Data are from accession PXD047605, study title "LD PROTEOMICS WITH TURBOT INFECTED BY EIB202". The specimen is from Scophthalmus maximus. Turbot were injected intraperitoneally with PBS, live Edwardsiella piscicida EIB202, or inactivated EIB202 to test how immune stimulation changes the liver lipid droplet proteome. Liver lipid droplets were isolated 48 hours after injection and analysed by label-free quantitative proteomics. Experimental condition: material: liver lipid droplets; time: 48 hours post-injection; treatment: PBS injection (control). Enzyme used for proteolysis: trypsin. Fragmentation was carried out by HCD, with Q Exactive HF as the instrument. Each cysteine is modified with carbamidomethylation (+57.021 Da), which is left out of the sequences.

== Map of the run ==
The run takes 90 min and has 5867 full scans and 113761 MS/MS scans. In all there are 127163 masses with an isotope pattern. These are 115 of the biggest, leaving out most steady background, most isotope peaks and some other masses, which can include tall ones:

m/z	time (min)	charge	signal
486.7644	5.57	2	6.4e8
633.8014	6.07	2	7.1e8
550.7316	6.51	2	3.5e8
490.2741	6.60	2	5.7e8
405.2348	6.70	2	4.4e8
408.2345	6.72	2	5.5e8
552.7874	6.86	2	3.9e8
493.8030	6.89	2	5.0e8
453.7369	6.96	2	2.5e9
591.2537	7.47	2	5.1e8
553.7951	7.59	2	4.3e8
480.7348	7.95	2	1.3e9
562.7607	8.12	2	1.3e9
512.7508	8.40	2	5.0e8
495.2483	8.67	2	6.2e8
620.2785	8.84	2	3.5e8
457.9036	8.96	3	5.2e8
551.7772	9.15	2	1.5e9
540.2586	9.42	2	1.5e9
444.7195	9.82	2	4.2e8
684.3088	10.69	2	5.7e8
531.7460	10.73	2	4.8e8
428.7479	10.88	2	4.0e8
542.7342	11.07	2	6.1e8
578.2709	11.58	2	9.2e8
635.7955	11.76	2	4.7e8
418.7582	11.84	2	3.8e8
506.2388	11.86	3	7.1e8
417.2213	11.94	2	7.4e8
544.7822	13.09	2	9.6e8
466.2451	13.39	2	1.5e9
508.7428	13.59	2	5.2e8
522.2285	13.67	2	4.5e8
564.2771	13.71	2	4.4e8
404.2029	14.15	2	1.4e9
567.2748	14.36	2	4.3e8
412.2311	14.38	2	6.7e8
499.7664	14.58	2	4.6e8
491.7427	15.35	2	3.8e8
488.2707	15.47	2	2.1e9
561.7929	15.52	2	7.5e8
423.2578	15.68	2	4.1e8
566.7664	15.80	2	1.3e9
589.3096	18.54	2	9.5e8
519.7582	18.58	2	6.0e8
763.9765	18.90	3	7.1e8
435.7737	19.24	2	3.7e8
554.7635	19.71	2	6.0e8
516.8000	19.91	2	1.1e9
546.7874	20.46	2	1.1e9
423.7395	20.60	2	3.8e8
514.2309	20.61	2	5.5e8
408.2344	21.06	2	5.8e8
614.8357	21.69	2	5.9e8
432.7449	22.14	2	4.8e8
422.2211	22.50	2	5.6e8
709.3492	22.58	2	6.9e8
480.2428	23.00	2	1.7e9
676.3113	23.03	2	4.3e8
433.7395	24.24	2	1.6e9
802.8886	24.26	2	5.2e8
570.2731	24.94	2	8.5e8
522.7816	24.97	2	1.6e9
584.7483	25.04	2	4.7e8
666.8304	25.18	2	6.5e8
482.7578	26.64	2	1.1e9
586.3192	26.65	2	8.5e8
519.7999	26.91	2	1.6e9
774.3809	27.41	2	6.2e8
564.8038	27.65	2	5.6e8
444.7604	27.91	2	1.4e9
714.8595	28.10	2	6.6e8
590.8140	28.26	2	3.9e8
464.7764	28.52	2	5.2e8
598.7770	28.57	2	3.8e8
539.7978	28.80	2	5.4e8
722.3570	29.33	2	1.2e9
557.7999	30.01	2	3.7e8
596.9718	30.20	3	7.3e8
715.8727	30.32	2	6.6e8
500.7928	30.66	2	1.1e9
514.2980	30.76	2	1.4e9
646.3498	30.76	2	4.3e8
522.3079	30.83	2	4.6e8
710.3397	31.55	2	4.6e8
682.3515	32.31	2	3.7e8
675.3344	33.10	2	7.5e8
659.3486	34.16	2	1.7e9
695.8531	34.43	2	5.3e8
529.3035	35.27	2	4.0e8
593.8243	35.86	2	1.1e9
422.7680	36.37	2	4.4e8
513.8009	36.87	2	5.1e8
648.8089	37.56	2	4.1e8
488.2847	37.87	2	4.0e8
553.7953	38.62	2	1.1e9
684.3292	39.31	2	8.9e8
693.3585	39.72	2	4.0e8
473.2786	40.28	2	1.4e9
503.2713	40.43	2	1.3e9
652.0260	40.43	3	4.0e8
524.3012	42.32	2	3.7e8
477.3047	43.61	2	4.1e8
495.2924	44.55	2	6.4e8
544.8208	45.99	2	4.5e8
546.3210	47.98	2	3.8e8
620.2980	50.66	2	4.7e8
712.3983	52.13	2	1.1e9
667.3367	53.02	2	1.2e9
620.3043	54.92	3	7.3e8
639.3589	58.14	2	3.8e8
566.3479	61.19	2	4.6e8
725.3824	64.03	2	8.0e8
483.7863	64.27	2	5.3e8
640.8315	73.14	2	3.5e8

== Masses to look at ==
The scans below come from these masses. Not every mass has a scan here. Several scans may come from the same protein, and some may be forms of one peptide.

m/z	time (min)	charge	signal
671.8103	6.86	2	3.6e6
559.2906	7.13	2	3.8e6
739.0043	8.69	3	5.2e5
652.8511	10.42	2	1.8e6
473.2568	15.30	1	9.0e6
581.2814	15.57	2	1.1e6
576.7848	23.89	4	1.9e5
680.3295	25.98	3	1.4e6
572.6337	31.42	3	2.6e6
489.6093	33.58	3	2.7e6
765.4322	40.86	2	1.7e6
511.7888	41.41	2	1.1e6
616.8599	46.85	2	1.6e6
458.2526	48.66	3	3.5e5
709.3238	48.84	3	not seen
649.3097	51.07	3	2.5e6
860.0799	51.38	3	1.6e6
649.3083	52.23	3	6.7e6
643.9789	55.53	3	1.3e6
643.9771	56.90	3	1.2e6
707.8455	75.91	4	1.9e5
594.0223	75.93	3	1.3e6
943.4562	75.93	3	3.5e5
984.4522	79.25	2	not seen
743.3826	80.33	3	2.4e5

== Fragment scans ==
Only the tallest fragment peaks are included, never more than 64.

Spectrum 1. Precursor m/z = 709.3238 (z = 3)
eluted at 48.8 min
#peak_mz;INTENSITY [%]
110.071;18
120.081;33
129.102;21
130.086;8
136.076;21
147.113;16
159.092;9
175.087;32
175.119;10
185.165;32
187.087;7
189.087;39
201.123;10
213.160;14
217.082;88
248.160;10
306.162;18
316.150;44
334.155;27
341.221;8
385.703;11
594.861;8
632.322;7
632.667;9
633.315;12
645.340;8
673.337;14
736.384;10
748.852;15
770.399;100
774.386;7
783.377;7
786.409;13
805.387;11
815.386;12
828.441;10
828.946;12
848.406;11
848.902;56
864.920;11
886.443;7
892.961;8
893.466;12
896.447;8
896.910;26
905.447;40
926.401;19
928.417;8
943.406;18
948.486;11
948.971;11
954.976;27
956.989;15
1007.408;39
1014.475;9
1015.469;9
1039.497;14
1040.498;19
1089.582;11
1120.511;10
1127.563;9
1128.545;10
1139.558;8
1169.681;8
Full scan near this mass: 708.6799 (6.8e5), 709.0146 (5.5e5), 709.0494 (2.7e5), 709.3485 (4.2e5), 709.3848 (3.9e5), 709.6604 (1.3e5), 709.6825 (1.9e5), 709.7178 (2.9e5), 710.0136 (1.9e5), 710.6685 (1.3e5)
Sequences that fit: unassigned

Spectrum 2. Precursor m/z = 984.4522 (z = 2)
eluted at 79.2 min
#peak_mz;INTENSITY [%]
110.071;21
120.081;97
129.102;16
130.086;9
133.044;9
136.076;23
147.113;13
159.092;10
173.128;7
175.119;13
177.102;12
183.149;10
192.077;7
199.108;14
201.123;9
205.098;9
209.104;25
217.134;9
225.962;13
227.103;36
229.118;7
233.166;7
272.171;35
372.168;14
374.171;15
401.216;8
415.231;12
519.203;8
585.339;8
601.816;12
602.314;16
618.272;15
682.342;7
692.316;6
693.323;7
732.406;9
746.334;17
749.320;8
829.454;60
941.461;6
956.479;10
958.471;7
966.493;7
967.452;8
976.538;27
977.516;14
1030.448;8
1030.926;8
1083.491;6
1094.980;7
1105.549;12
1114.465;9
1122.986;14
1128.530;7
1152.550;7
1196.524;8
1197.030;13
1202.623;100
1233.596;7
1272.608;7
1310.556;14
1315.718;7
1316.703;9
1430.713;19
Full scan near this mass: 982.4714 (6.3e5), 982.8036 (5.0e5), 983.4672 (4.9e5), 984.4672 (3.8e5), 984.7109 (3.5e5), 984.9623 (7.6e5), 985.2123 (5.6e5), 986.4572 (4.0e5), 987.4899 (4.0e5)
Sequences that fit: not identified

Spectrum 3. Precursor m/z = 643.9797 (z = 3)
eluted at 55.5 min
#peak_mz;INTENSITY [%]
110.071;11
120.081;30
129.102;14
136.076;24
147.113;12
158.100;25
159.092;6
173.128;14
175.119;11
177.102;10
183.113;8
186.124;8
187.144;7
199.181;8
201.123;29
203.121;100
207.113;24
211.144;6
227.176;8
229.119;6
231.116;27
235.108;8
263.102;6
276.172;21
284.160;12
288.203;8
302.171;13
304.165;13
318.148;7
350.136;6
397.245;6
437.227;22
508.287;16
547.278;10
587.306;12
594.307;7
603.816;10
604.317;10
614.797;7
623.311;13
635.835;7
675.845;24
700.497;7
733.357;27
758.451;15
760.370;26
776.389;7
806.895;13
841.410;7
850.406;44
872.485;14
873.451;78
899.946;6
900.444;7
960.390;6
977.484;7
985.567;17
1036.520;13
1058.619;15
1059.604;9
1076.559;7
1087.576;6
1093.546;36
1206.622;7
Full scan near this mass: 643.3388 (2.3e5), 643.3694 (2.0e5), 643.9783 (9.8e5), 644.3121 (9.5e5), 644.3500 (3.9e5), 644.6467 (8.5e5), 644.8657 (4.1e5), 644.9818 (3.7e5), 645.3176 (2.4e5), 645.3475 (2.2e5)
Sequences that fit:
1. MVSFDGSLGYLHN(deam)GLYR, confident, 99%
Source protein: AB hydrolase-1 domain-containing protein (si:ch211-117n7.7, A0A8D3AQU7)
Explained peaks: 110.071 (imm(H)) | 120.081 (imm(F)) | 136.076 (imm(Y)) | 173.128 (int. SL-CO) | 175.119 (y1) | 183.113 (int. SL-H2O) | 201.123 (int. SL) | 203.121 (a2) | 207.113 (int. SF-CO) | 231.116 (b2) | 235.108 (int. SF) | 263.102 (int. FD) | 318.148 (b3) | 350.136 (int. SFD) | 437.227 (y7^2) | 508.287 (y4) | 547.278 (y9^2) | 603.816 (y10^2) | 604.317 (y10^2 isotope) | 623.311 (y5) | 675.845 (y12^2) | 733.357 (y13^2) | 760.370 (y6) | 806.895 (y14^2) | 841.410 (y15-H2O^2) | 850.406 (y15^2) | 873.451 (y7) | 899.946 (y16^2) | 900.444 (y16^2 isotope) | 1036.520 (y8) | 1093.546 (y9) | 1206.622 (y10)

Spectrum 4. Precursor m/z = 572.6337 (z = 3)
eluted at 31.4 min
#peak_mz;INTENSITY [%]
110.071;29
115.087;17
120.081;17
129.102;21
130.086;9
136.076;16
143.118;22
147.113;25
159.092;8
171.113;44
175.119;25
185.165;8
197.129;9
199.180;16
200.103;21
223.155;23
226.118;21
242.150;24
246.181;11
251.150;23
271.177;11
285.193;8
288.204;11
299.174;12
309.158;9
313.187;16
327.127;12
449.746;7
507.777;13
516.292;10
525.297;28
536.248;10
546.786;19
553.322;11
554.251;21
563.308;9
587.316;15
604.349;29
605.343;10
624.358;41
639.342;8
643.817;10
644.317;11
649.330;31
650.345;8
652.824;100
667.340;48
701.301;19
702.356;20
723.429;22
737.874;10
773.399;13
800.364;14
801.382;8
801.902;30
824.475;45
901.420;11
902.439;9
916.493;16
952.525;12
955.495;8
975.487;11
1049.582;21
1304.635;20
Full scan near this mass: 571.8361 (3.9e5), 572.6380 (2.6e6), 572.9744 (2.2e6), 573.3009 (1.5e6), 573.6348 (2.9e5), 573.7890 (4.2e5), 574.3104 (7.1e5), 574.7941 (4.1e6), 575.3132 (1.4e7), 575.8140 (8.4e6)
Sequences that fit: no reliable match
Several fragments fit a peptide of similar m/z: HITDSLPQTVAQHLR/3 at m/z 572.64, with 175.119 (y1) | 251.150 (b2) | 288.204 (y2) | 553.322 (y4) | 624.358 (y5) | 667.340 (b6) | 723.429 (y6) | 824.475 (y7) | 1049.582 (y9)

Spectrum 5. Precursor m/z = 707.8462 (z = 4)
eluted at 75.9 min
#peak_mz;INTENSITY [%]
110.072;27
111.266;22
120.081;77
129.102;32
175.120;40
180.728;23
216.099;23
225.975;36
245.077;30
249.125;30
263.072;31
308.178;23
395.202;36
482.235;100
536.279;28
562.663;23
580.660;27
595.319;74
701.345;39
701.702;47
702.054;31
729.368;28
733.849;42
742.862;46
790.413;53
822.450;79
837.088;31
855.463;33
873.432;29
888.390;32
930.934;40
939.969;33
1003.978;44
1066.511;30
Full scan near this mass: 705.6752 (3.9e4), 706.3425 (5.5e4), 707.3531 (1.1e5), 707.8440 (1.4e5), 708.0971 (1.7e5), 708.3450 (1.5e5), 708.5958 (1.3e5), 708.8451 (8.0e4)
Sequences that fit:
1. EFGGGHIKDEIFATLM(ox)DELNLSGYR, fairly confident, 90%
Source protein: Twinfilin-1 (F2P81_006528, A0A6A4T9P5)
Explained peaks: 110.072 (imm(H)) | 120.081 (imm(F)) | 175.120 (y1) | 245.077 (int. DE) | 249.125 (a2) | 395.202 (y3) | 482.235 (y4) | 595.319 (y5) | 701.345 (b13^2) | 742.862 (b14-H2O^2) | 822.450 (y7) | 930.934 (b17-NH3^2) | 1003.978 (b18^2) | 1066.511 (y9)

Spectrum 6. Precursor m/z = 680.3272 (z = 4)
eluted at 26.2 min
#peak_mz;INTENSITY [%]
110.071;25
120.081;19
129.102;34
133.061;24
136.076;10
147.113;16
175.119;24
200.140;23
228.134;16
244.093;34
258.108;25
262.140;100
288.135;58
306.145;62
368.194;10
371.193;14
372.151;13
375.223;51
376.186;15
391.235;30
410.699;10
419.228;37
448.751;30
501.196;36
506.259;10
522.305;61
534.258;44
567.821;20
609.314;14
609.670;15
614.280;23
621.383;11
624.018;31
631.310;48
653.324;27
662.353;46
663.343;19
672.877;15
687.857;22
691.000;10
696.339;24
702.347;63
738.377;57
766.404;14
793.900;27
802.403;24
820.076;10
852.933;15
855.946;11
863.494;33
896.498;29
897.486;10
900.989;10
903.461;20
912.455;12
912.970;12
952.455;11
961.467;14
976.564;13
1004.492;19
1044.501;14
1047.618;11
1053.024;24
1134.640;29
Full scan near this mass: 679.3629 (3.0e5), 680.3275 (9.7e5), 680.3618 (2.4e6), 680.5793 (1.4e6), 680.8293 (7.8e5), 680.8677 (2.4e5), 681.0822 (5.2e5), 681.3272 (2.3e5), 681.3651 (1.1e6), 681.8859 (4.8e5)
Sequences that fit:
1. DQQELPSDTTQTITEQHIFHGHR, confident, 99%
Source protein: Haloacid dehalogenase-like hydrolase domain-containing 5 (SMAX5B_012803, A0A2U9BZ89)
Explained peaks: 110.071 (imm(H)) | 120.081 (imm(F)) | 175.119 (y1) | 244.093 (b2) | 371.193 (int. QEL) | 372.151 (b3) | 501.196 (b4) | 506.259 (y4) | 614.280 (b5) | 631.310 (y10^2) | 653.324 (y5) | 687.857 (y11^2) | 702.347 (y18^3) | 738.377 (y12^2) | 766.404 (y6) | 793.900 (y13-NH3^2) | 802.403 (y13^2) | 852.933 (y14^2) | 903.461 (y7) | 952.455 (y16-NH3^2) | 1004.492 (y17^2) | 1044.501 (y18-NH3^2) | 1053.024 (y18^2)

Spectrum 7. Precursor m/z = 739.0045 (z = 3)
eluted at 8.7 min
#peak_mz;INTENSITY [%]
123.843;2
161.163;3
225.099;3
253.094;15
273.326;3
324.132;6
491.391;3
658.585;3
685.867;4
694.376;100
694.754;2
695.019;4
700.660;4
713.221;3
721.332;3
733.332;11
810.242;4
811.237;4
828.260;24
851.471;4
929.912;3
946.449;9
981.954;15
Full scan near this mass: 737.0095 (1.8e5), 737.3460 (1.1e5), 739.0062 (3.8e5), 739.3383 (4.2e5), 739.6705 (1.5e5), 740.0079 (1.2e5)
Sequences that fit:
1. DHANDCDPPGREPPPANISR, fairly confident, 90%
Source protein: Uncharacterized protein (F2P81_023044, A0A6A4RYJ9)
Explained peaks: 225.099 (a2) | 253.094 (b2) | 324.132 (b3) | 685.867 (y13-NH3^2) | 694.376 (y13^2) | 700.660 (y19^3) | 713.221 (b6) | 733.332 (precursor-NH3^3) | 810.242 (b7-H2O) | 811.237 (b7-NH3) | 828.260 (b7) | 851.471 (y8) | 946.449 (y17^2) | 981.954 (y18^2)

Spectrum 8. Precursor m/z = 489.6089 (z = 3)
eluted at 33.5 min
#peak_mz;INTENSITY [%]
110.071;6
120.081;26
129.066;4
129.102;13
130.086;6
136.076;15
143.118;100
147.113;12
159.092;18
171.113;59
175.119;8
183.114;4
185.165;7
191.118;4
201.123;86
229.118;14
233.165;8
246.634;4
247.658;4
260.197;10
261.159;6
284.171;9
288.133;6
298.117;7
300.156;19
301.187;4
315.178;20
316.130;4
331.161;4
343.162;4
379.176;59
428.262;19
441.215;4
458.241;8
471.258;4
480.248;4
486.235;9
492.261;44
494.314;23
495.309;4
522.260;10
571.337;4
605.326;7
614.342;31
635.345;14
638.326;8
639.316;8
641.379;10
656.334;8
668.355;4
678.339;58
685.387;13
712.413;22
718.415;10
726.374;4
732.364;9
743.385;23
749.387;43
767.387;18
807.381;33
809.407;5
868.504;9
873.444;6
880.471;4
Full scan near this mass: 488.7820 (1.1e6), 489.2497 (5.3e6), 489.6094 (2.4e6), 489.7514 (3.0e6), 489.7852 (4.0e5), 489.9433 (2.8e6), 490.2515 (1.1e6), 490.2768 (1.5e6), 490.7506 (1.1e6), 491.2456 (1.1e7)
Sequences that fit:
1. QQTLQGVAFPIHK, confident, 99%
Source protein: Twinfilin-1 (F2P81_006528, A0A6A4T9P5)
Explained peaks: 110.071 (imm(H)) | 120.081 (imm(F)) | 129.102 (y1-H2O) | 130.086 (y1-NH3) | 147.113 (y1) | 247.658 (y4^2) | 284.171 (y2) | 471.258 (b4) | 494.314 (y4) | 638.326 (b6-H2O) | 639.316 (b6-NH3) | 641.379 (y5) | 656.334 (b6) | 712.413 (y6) | 809.407 (b8-NH3) | 868.504 (y8)
Probable second peptide in the scan: GLEWIGM(ox)R/2 at m/z 489.25, with 171.113 (b2) | 175.119 (y1) | 300.156 (b3) | 379.176 (y3) | 486.235 (b4) | 492.261 (y4) | 678.339 (y5) | 807.381 (y6)

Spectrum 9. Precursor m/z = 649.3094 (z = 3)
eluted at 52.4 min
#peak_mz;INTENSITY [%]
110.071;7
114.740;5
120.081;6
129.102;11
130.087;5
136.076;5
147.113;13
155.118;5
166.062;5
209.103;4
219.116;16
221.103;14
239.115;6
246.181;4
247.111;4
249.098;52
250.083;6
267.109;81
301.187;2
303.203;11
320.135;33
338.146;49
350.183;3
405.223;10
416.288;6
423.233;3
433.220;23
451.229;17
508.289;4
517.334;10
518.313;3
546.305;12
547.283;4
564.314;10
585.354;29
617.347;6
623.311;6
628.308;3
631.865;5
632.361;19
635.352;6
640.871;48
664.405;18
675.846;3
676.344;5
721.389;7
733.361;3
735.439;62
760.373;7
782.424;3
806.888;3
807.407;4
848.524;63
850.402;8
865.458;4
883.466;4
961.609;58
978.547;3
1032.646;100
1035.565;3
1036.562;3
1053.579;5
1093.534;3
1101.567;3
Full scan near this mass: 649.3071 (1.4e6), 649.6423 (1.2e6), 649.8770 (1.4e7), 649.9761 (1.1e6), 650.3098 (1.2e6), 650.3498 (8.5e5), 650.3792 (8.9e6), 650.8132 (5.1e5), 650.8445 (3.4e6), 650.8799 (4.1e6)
Compared with scan 3, the neutral mass is about 15.99 Da heavier. Shared peaks include that scan's y5, y6, y9, y9^2, y12^2, y13^2, y14^2 and y15^2. Moved by the same mass: scan 3's b2 to 247.111.
Sequences that fit:
1. M(ox)VSFDGSLGYLHN(deam)GLYR, leaning, 65%
Source protein: AB hydrolase-1 domain-containing protein (si:ch211-117n7.7, A0A8D3AQU7), if the peptide is right
Explained peaks: 110.071 (imm(H)) | 120.081 (imm(F)) | 136.076 (imm(Y)) | 219.116 (a2) | 247.111 (b2) | 508.289 (y4) | 547.283 (y9^2) | 623.311 (y5) | 675.846 (y12^2) | 676.344 (y12^2 isotope) | 733.361 (y13^2) | 760.373 (y6) | 806.888 (y14^2) | 850.402 (y15^2) | 1093.534 (y9)

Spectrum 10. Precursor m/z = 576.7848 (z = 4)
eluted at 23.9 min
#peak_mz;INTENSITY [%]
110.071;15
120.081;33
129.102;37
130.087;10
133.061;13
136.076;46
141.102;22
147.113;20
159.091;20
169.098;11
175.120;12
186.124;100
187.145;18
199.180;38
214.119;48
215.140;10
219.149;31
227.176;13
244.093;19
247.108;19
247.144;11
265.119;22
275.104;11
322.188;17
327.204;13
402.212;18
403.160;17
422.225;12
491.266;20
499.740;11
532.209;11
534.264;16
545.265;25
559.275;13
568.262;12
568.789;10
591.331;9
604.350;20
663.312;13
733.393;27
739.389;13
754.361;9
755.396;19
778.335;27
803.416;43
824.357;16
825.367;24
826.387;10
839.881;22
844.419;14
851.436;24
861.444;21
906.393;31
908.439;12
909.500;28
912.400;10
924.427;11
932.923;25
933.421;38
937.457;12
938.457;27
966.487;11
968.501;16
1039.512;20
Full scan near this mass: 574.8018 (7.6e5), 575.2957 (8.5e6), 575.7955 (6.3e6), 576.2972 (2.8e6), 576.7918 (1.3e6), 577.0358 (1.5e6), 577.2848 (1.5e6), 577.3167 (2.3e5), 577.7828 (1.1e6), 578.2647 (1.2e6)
Sequences that fit: no peptide assigned

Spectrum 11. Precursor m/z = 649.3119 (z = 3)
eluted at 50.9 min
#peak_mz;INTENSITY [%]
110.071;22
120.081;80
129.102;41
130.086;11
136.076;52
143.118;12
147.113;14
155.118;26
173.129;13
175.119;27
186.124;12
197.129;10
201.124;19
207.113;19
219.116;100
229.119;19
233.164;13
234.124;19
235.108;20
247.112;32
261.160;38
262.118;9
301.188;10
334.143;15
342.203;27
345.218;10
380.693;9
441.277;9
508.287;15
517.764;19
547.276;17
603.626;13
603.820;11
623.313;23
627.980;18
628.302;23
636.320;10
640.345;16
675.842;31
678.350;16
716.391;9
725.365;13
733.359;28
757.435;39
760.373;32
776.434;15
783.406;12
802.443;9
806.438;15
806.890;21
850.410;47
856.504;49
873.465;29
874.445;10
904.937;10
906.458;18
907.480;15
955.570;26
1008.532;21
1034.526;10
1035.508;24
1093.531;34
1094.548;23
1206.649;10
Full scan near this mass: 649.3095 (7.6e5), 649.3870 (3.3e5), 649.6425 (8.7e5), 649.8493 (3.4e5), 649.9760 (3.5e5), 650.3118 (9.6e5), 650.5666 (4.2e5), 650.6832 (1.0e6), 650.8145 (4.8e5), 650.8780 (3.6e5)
Compared with scan 3, this peptide measures about 16.00 Da heavier. Recurring here: scan 3's y9, y9^2, y10, y10^2, y12^2, y13^2, y14^2 and y15^2. Shifted by that mass: scan 3's b2 to 247.112, b3 to 334.143.
Sequences that fit:
1. M(ox)VSFDGSLGYLHN(deam)GLYR, confident, 99%
Source protein: AB hydrolase-1 domain-containing protein (si:ch211-117n7.7, A0A8D3AQU7)
Explained peaks: 110.071 (imm(H)) | 120.081 (imm(F)) | 136.076 (imm(Y)) | 173.129 (int. SL-CO) | 175.119 (y1) | 201.124 (int. SL) | 207.113 (int. SF-CO) | 219.116 (a2) | 235.108 (int. SF) | 247.112 (b2) | 334.143 (b3) | 380.693 (y6^2) | 508.287 (y4) | 547.276 (y9^2) | 603.820 (y10^2) | 623.313 (y5) | 627.980 (precursor-CH4SO^3) | 675.842 (y12^2) | 733.359 (y13^2) | 760.373 (y6) | 806.890 (y14^2) | 850.410 (y15^2) | 873.465 (y7) | 1093.531 (y9) | 1206.649 (y10)

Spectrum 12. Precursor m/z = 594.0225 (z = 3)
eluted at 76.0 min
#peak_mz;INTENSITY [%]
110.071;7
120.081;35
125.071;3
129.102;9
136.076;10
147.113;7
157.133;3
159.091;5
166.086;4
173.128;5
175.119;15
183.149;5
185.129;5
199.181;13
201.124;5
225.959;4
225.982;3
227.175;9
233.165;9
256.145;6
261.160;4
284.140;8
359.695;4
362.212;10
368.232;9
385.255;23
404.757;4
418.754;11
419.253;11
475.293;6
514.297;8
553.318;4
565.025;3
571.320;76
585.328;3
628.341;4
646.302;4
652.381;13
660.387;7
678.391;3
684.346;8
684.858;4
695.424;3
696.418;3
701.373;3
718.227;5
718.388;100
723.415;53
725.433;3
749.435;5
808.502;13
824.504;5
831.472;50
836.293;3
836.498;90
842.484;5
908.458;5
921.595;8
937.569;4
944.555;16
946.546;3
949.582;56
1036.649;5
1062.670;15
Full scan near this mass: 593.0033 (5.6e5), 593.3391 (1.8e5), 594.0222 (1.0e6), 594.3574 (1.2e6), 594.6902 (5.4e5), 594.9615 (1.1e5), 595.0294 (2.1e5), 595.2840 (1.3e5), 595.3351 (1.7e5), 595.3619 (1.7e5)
Sequences that fit:
1. GLRPIDAIILFGEPIR, confident, 99%
Source protein: Haloacid dehalogenase-like hydrolase domain-containing 5 (SMAX5B_012803, A0A2U9BZ89)
Explained peaks: 120.081 (imm(F)) | 157.133 (int. AI-CO) | 175.119 (y1) | 185.129 (int. AI) | 199.181 (int. II-CO) | 227.175 (int. II) | 233.165 (int. LF-CO) | 261.160 (int. LF) | 359.695 (y6^2) | 362.212 (b7^2) | 368.232 (y3-NH3) | 385.255 (y3) | 418.754 (b8^2) | 419.253 (b8^2 isotope) | 475.293 (b9^2) | 514.297 (y4) | 571.320 (y5) | 652.381 (b6) | 695.424 (a7) | 718.388 (y6) | 723.415 (b7) | 808.502 (a8) | 831.472 (y7) | 836.498 (b8) | 944.555 (y8) | 949.582 (b9) | 1062.670 (b10)

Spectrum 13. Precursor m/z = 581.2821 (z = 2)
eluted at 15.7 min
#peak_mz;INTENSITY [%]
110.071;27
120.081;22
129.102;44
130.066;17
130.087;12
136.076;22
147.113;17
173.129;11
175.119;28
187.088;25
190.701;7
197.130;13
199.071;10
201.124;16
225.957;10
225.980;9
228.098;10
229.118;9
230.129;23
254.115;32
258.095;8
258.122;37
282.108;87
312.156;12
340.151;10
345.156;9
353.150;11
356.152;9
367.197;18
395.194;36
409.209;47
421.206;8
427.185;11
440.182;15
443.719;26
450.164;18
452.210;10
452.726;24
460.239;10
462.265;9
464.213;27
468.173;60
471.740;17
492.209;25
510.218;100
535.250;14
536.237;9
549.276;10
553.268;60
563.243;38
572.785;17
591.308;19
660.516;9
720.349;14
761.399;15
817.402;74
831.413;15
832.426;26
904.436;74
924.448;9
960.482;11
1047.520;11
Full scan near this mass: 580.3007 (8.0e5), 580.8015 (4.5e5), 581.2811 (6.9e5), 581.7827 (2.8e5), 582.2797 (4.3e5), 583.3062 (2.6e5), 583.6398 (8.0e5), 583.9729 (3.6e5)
Sequences that fit:
1. AWSPEESTVR, confident, 99%
Source protein: Twinfilin-1 (F2P81_006528, A0A6A4T9P5)
Explained peaks: 175.119 (y1) | 230.129 (a2) | 258.122 (b2) | 345.156 (b3) | 409.209 (y7^2) | 443.719 (y8-H2O^2) | 452.726 (y8^2) | 462.265 (y4) | 591.308 (y5) | 720.349 (y6) | 817.402 (y7) | 904.436 (y8)

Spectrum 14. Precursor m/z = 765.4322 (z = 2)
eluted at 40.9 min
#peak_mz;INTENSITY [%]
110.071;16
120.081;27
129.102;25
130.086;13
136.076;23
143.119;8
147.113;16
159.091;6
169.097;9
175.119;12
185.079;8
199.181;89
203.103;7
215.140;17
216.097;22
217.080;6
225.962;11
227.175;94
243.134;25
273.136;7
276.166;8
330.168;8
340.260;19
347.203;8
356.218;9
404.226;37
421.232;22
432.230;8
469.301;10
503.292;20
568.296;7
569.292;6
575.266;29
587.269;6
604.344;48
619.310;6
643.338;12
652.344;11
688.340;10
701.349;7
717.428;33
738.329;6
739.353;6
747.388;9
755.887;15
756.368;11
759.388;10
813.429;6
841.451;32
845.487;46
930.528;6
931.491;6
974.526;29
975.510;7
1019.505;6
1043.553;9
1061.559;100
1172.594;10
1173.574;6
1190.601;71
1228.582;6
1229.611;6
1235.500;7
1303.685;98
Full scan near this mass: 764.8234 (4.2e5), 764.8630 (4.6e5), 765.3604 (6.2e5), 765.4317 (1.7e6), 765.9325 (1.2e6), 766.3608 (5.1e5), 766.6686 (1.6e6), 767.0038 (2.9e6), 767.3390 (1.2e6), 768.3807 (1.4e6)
Sequences that fit:
1. IILESEQLTVGATR, confident, 99%
Source protein: Twinfilin-1 (F2P81_006528, A0A6A4T9P5)
Explained peaks: 175.119 (y1) | 199.181 (a2) | 215.140 (int. LT) | 217.080 (int. ES) | 227.175 (b2) | 243.134 (int. LE) | 276.166 (y2) | 330.168 (int. LES) | 340.260 (b3) | 347.203 (y3) | 356.218 (int. ILE) | 404.226 (y4) | 469.301 (b4) | 503.292 (y5) | 604.344 (y6) | 643.338 (y12-H2O^2) | 652.344 (y12^2) | 717.428 (y7) | 813.429 (b7) | 845.487 (y8) | 974.526 (y9) | 1043.553 (y10-H2O) | 1061.559 (y10) | 1172.594 (y11-H2O) | 1173.574 (y11-NH3) | 1190.601 (y11) | 1303.685 (y12)

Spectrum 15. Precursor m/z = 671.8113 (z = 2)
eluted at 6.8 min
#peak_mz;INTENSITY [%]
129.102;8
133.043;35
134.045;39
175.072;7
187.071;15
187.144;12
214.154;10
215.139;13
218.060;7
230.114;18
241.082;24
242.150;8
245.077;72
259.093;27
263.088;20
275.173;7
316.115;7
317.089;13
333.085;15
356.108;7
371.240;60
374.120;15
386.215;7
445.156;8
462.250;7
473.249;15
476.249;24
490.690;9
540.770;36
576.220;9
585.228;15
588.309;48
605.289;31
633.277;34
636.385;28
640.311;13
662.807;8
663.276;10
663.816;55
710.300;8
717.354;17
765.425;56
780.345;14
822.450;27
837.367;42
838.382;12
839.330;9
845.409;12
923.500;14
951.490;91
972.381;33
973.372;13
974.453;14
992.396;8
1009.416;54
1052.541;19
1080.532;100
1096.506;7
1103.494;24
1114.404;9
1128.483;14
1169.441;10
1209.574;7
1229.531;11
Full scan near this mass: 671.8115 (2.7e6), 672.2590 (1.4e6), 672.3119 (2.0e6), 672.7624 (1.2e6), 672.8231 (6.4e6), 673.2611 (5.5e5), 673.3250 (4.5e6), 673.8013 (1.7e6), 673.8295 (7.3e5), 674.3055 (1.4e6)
Sequences that fit:
1. ITRPPAEGEEED, confident, 99%
Source protein: Twinfilin-1 (F2P81_006528, A0A6A4T9P5)
Explained peaks: 134.045 (y1) | 187.071 (int. EG) | 187.144 (a2) | 215.139 (b2) | 241.082 (int. EE-H2O) | 245.077 (y2-H2O) | 259.093 (int. EE) | 263.088 (y2) | 316.115 (int. EGE) | 371.240 (b3) | 374.120 (y3-H2O) | 445.156 (int. EGEE) | 476.249 (b9^2) | 540.770 (b10^2) | 605.289 (b11^2) | 636.385 (b6) | 662.807 (precursor-H2O^2) | 765.425 (b7) | 822.450 (b8) | 923.500 (a9) | 951.490 (b9) | 972.381 (y9) | 1052.541 (a10) | 1080.532 (b10) | 1128.483 (y10) | 1209.574 (b11) | 1229.531 (y11)

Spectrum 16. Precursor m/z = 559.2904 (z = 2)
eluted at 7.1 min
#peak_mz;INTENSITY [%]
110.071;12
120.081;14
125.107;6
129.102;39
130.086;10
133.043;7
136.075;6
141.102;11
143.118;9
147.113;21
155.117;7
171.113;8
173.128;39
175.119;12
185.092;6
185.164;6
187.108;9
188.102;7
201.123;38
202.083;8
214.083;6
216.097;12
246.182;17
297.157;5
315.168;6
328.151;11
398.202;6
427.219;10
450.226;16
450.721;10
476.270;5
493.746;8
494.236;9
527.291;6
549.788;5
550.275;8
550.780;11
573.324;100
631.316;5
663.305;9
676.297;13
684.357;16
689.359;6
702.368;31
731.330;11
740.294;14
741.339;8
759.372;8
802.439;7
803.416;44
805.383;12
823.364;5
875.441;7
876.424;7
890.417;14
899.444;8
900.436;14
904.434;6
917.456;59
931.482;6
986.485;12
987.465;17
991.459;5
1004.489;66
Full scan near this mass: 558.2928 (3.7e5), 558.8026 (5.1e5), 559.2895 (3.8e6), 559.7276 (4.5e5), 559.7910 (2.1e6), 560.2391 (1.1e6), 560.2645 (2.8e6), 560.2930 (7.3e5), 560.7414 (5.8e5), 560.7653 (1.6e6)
Sequences that fit:
1. LSNTEPTEVK, confident, 99%
Source protein: Twinfilin-1 (F2P81_006528, A0A6A4T9P5)
Explained peaks: 129.102 (y1-H2O) | 130.086 (y1-NH3) | 147.113 (y1) | 173.128 (a2) | 188.102 (int. NT-CO) | 201.123 (b2) | 202.083 (int. SN) | 216.097 (int. NT) | 246.182 (y2) | 297.157 (b3-H2O) | 315.168 (b3) | 328.151 (int. TEP) | 398.202 (b4-H2O) | 427.219 (int. PTEV) | 450.226 (y8-H2O^2) | 450.721 (y8-NH3^2) | 476.270 (y4) | 493.746 (y9-H2O^2) | 494.236 (y9-NH3^2) | 550.780 (precursor-NH3^2) | 573.324 (y5) | 684.357 (y6-H2O) | 702.368 (y6) | 803.416 (y7) | 899.444 (y8-H2O) | 900.436 (y8-NH3) | 917.456 (y8) | 986.485 (y9-H2O) | 987.465 (y9-NH3) | 1004.489 (y9)
Probable second peptide in the scan: QTMQNLNDR/2 at m/z 560.26, with 175.119 (y1) | 631.316 (y5) | 759.372 (y6) | 890.417 (y7) | 991.459 (y8)

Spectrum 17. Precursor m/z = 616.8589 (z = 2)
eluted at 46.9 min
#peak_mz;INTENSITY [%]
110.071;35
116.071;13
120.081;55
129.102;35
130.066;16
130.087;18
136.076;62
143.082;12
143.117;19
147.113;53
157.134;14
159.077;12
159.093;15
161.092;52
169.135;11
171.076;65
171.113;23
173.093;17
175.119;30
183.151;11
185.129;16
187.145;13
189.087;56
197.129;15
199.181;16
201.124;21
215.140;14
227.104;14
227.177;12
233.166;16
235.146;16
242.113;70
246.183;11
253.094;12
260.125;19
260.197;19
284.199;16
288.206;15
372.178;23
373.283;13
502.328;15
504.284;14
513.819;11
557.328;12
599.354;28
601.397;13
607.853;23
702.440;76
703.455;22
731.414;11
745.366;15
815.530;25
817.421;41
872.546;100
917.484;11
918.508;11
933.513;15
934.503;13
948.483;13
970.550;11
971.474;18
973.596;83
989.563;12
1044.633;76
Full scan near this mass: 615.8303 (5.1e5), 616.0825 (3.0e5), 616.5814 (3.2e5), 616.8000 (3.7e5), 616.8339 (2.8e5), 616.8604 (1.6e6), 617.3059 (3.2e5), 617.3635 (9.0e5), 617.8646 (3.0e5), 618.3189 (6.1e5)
Sequences that fit:
1. TSATGITVELLK, confident, 99%
Source protein: Mitochondrial glutamate carrier 2 (SMAX5B_017811, A0A2U9BZF4)
Explained peaks: 129.102 (y1-H2O) | 130.087 (y1-NH3) | 143.117 (int. GI-CO) | 147.113 (y1) | 159.077 (int. SA) | 161.092 (a2) | 171.076 (b2-H2O) | 171.113 (int. GI) | 173.093 (int. AT) | 187.145 (int. IT-CO) | 189.087 (b2) | 197.129 (int. IT-H2O) | 199.181 (int. LL-CO) | 201.124 (int. TV) | 215.140 (int. IT) | 227.177 (int. LL) | 242.113 (b3-H2O) | 260.125 (b3) | 260.197 (y2) | 373.283 (y3) | 502.328 (y4) | 513.819 (y10-H2O^2) | 557.328 (y11-H2O^2) | 601.397 (y5) | 607.853 (precursor-H2O^2) | 702.440 (y6) | 815.530 (y7) | 872.546 (y8) | 973.596 (y9) | 1044.633 (y10)

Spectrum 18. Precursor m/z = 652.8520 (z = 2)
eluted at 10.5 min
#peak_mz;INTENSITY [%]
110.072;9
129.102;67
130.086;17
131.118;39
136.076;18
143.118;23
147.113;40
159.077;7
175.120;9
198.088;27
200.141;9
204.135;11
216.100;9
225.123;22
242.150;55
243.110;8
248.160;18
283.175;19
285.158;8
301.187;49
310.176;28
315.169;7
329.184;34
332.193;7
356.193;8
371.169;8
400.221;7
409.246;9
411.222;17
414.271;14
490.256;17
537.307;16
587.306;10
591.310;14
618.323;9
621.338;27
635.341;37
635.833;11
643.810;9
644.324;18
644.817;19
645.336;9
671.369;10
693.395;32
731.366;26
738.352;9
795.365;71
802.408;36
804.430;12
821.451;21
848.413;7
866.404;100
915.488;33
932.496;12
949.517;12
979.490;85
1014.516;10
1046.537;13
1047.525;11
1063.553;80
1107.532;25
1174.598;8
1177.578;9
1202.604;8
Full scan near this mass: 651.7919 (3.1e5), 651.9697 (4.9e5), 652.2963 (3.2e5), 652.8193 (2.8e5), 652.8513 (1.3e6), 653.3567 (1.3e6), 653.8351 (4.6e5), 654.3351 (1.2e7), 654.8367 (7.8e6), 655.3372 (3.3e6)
Sequences that fit:
1. LQNQQGVQVYK, confident, 99%
Source protein: Mitochondrial glutamate carrier 2 (SMAX5B_017811, A0A2U9BZF4)
Explained peaks: 129.102 (y1-H2O) | 130.086 (y1-NH3) | 136.076 (imm(Y)) | 147.113 (y1) | 225.123 (b2-NH3) | 242.150 (b2) | 285.158 (int. QGV) | 310.176 (y2) | 356.193 (b3) | 371.169 (int. QNQ) | 409.246 (y3) | 537.307 (y4) | 693.395 (y6) | 804.430 (y7-NH3) | 821.451 (y7) | 949.517 (y8) | 1046.537 (y9-NH3) | 1063.553 (y9) | 1174.598 (y10-NH3)

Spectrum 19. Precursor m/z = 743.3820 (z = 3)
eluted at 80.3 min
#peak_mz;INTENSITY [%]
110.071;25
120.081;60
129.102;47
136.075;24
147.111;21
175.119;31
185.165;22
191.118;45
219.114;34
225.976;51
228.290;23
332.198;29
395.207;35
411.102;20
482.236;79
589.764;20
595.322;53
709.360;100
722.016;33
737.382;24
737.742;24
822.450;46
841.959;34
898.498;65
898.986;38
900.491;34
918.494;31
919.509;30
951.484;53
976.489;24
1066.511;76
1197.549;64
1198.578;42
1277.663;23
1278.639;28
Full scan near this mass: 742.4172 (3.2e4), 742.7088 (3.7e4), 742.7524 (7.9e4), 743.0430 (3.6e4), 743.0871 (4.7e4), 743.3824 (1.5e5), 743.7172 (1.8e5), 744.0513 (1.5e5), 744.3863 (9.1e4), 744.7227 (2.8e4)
Against scan 5, the neutral mass is about 600.23 Da lighter. Shared peaks include scan 5's y1, y3, y4, y5, y7 and y9.
Sequences that fit:
1. IKDEIFATLMDELNLSGYR, confident, 99%
Source protein: Twinfilin-1 (F2P81_006528, A0A6A4T9P5)
Explained peaks: 120.081 (imm(F)) | 136.075 (imm(Y)) | 175.119 (y1) | 191.118 (int. FA-CO) | 219.114 (int. FA) | 332.198 (int. IFA) | 395.207 (y3) | 482.236 (y4) | 595.322 (y5) | 709.360 (y6) | 737.382 (precursor-H2O^3) | 822.450 (y7) | 900.491 (b8-H2O) | 918.494 (b8) | 951.484 (y8) | 1066.511 (y9) | 1197.549 (y10) | 1277.663 (b11)

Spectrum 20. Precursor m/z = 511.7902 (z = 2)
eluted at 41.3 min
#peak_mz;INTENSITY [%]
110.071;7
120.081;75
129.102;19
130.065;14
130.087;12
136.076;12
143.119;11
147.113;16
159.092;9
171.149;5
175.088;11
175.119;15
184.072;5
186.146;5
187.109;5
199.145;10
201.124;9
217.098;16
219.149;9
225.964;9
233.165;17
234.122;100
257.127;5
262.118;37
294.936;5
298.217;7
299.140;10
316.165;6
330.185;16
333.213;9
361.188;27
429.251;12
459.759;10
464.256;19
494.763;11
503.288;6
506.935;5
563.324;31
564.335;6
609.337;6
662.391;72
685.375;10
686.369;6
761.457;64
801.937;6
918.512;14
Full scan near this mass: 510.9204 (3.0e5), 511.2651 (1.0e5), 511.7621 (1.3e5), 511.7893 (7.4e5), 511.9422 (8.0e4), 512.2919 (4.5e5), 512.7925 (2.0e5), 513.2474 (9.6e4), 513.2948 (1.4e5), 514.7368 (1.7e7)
Sequences that fit:
1. NFVVVMVSK, confident, 99%
Source protein: UV excision repair protein RAD23 (rad23aa, A0A8D2ZI29)
Explained peaks: 120.081 (imm(F)) | 129.102 (y1-H2O) | 130.087 (y1-NH3) | 147.113 (y1) | 171.149 (int. VV-CO) | 187.109 (int. VS) | 199.145 (int. VV) | 234.122 (a2) | 262.118 (b2) | 330.185 (int. VVM) | 333.213 (y3) | 361.188 (b3) | 429.251 (int. VVVM) | 464.256 (y4) | 563.324 (y5) | 662.391 (y6) | 761.457 (y7)

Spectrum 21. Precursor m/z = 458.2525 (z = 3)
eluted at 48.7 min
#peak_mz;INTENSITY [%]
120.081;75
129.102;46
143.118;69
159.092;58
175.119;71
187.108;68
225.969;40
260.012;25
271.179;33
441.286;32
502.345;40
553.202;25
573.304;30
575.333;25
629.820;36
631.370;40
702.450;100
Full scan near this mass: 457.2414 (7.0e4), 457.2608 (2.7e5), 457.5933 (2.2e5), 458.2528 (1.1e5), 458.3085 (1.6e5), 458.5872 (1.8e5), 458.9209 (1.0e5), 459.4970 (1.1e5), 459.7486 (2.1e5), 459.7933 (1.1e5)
Sequences that fit: unassigned

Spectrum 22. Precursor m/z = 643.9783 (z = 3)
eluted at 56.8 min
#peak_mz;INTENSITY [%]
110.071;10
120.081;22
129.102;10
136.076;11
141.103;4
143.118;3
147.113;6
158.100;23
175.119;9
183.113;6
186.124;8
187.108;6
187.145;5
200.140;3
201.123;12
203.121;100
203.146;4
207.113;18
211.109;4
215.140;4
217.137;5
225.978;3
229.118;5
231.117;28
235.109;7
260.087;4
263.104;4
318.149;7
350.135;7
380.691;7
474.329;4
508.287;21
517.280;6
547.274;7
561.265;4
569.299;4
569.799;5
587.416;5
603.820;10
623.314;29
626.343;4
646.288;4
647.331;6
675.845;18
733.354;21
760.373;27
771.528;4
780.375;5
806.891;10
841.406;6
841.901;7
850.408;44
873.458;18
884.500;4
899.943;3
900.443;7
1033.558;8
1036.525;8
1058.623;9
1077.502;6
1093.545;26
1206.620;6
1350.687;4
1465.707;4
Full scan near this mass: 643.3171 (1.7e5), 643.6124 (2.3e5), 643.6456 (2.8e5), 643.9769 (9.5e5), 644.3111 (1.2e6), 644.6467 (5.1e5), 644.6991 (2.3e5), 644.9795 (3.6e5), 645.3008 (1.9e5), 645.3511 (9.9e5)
The same precursor as scan 3. The peaks in common include scan 3's y9^2, y10, y10^2, y12^2, y13^2, y14^2, y15^2 and y16^2.
Sequences that fit:
1. MVSFDGSLGYLHN(deam)GLYR, confident, 99%
Source protein: AB hydrolase-1 domain-containing protein (si:ch211-117n7.7, A0A8D3AQU7)
Explained peaks: 110.071 (imm(H)) | 120.081 (imm(F)) | 136.076 (imm(Y)) | 175.119 (y1) | 183.113 (int. SL-H2O) | 187.108 (int. VS) | 201.123 (int. SL) | 203.121 (a2) | 207.113 (int. SF-CO) | 231.117 (b2) | 235.109 (int. SF) | 260.087 (int. DGS) | 263.104 (int. FD) | 318.149 (b3) | 350.135 (int. SFD) | 380.691 (y6^2) | 508.287 (y4) | 547.274 (y9^2) | 603.820 (y10^2) | 623.314 (y5) | 647.331 (y11^2) | 675.845 (y12^2) | 733.354 (y13^2) | 760.373 (y6) | 806.891 (y14^2) | 841.406 (y15-H2O^2) | 841.901 (y15-NH3^2) | 850.408 (y15^2) | 873.458 (y7) | 899.943 (y16^2) | 900.443 (y16^2 isotope) | 1036.525 (y8) | 1093.545 (y9) | 1206.620 (y10) | 1350.687 (y12) | 1465.707 (y13)

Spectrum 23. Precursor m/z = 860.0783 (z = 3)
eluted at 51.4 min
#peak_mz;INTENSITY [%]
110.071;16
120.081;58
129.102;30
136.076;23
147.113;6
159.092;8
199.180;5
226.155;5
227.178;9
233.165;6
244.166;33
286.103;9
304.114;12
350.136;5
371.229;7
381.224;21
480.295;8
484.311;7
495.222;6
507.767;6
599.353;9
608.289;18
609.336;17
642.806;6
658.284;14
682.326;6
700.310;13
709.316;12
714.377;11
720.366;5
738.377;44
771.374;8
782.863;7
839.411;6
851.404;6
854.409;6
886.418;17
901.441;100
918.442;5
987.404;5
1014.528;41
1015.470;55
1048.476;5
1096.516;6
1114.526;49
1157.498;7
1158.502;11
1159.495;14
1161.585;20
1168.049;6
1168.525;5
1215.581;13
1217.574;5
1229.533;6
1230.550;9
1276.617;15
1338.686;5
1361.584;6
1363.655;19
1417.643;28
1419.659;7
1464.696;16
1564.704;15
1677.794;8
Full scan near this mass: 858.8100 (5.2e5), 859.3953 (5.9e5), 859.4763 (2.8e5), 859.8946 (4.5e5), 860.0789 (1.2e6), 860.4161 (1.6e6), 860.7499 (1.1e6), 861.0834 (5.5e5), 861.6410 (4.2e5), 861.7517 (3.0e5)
Sequences that fit:
1. KLEIDN(deam)GDEVTSDFLYEEVHPK, fairly confident, 95%
Source protein: Twinfilin-1 (F2P81_006528, A0A6A4T9P5)
Explained peaks: 110.071 (imm(H)) | 120.081 (imm(F)) | 129.102 (y1-H2O) | 136.076 (imm(Y)) | 147.113 (y1) | 226.155 (y2-H2O) | 244.166 (y2) | 286.103 (int. TSD-H2O) | 304.114 (int. TSD) | 350.136 (int. SDF) | 371.229 (b3) | 381.224 (y3) | 480.295 (y4) | 484.311 (b4) | 495.222 (int. EEVH) | 507.767 (y8^2) | 608.289 (b11^2) | 609.336 (y5) | 642.806 (b12-H2O^2) | 682.326 (y11^2) | 700.310 (b13-H2O^2) | 709.316 (b13^2) | 714.377 (b6) | 720.366 (y6-H2O) | 738.377 (y6) | 771.374 (b7) | 782.863 (b14^2) | 839.411 (b15^2) | 854.409 (precursor-NH3^3) | 886.418 (b8) | 901.441 (y7) | 1014.528 (y8) | 1015.470 (b9) | 1096.516 (b10-H2O) | 1114.526 (b10) | 1161.585 (y9) | 1168.049 (b20^2) | 1215.581 (b11) | 1276.617 (y10) | 1363.655 (y11) | 1417.643 (b13) | 1464.696 (y12) | 1564.704 (b14) | 1677.794 (b15)

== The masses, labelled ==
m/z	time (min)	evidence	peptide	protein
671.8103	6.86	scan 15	ITRPPAEGEEED	Twinfilin-1 (A0A6A4T9P5)
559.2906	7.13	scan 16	LSNTEPTEVK	Twinfilin-1 (A0A6A4T9P5)
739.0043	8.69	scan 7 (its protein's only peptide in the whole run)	DHANDCDPPGREPPPANISR	Uncharacterized protein (A0A6A4RYJ9) (rests on one peptide)
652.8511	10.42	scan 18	LQNQQGVQVYK	Mitochondrial glutamate carrier 2 (A0A2U9BZF4)
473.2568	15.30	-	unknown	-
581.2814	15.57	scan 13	AWSPEESTVR	Twinfilin-1 (A0A6A4T9P5)
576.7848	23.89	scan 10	unknown	-
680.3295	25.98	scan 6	DQQELPSDTTQTITEQHIFHGHR	Haloacid dehalogenase-like hydrolase domain-containing 5 (A0A2U9BZ89)
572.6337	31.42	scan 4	unknown	-
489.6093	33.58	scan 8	QQTLQGVAFPIHK	Twinfilin-1 (A0A6A4T9P5)
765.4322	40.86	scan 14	IILESEQLTVGATR	Twinfilin-1 (A0A6A4T9P5)
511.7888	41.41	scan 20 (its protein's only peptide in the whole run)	NFVVVMVSK	rad23aa (rests on one peptide)
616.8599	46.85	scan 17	TSATGITVELLK	Mitochondrial glutamate carrier 2 (A0A2U9BZF4)
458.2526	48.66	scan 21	unknown	-
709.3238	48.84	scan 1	unknown	-
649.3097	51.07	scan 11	M(ox)VSFDGSLGYLHN(deam)GLYR	si:ch211-117n7.7
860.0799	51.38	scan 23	KLEIDN(deam)GDEVTSDFLYEEVHPK	Twinfilin-1 (A0A6A4T9P5)
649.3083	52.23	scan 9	M(ox)VSFDGSLGYLHN(deam)GLYR (uncertain)	si:ch211-117n7.7, if the peptide is right
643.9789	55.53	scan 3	MVSFDGSLGYLHN(deam)GLYR	si:ch211-117n7.7
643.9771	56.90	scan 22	MVSFDGSLGYLHN(deam)GLYR	si:ch211-117n7.7
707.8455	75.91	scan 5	EFGGGHIKDEIFATLM(ox)DELNLSGYR	Twinfilin-1 (A0A6A4T9P5)
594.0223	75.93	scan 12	GLRPIDAIILFGEPIR	Haloacid dehalogenase-like hydrolase domain-containing 5 (A0A2U9BZ89)
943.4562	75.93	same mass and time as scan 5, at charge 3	EFGGGHIKDEIFATLM(ox)DELNLSGYR	Twinfilin-1 (A0A6A4T9P5)
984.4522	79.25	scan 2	unknown	-
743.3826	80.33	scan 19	IKDEIFATLMDELNLSGYR	Twinfilin-1 (A0A6A4T9P5)

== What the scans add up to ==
- Scans 5, 8, 13, 14, 15, 16, 19 and 23: 8 peptides of Twinfilin-1 (F2P81_006528, A0A6A4T9P5). These scans cover residues 142-155, 199-208, 223-247, 284-296, 326-335, 406-427 and 450-461 of its 461 residues.
- Scans 6 and 12: 2 peptides of Haloacid dehalogenase-like hydrolase domain-containing 5 (SMAX5B_012803, A0A2U9BZ89). These scans cover residues 180-195 and 390-412 of its 446 residues.
- Scans 17 and 18: 2 peptides of Mitochondrial glutamate carrier 2 (SMAX5B_017811, A0A2U9BZF4). These scans cover residues 36-46 and 170-181 of its 326 residues.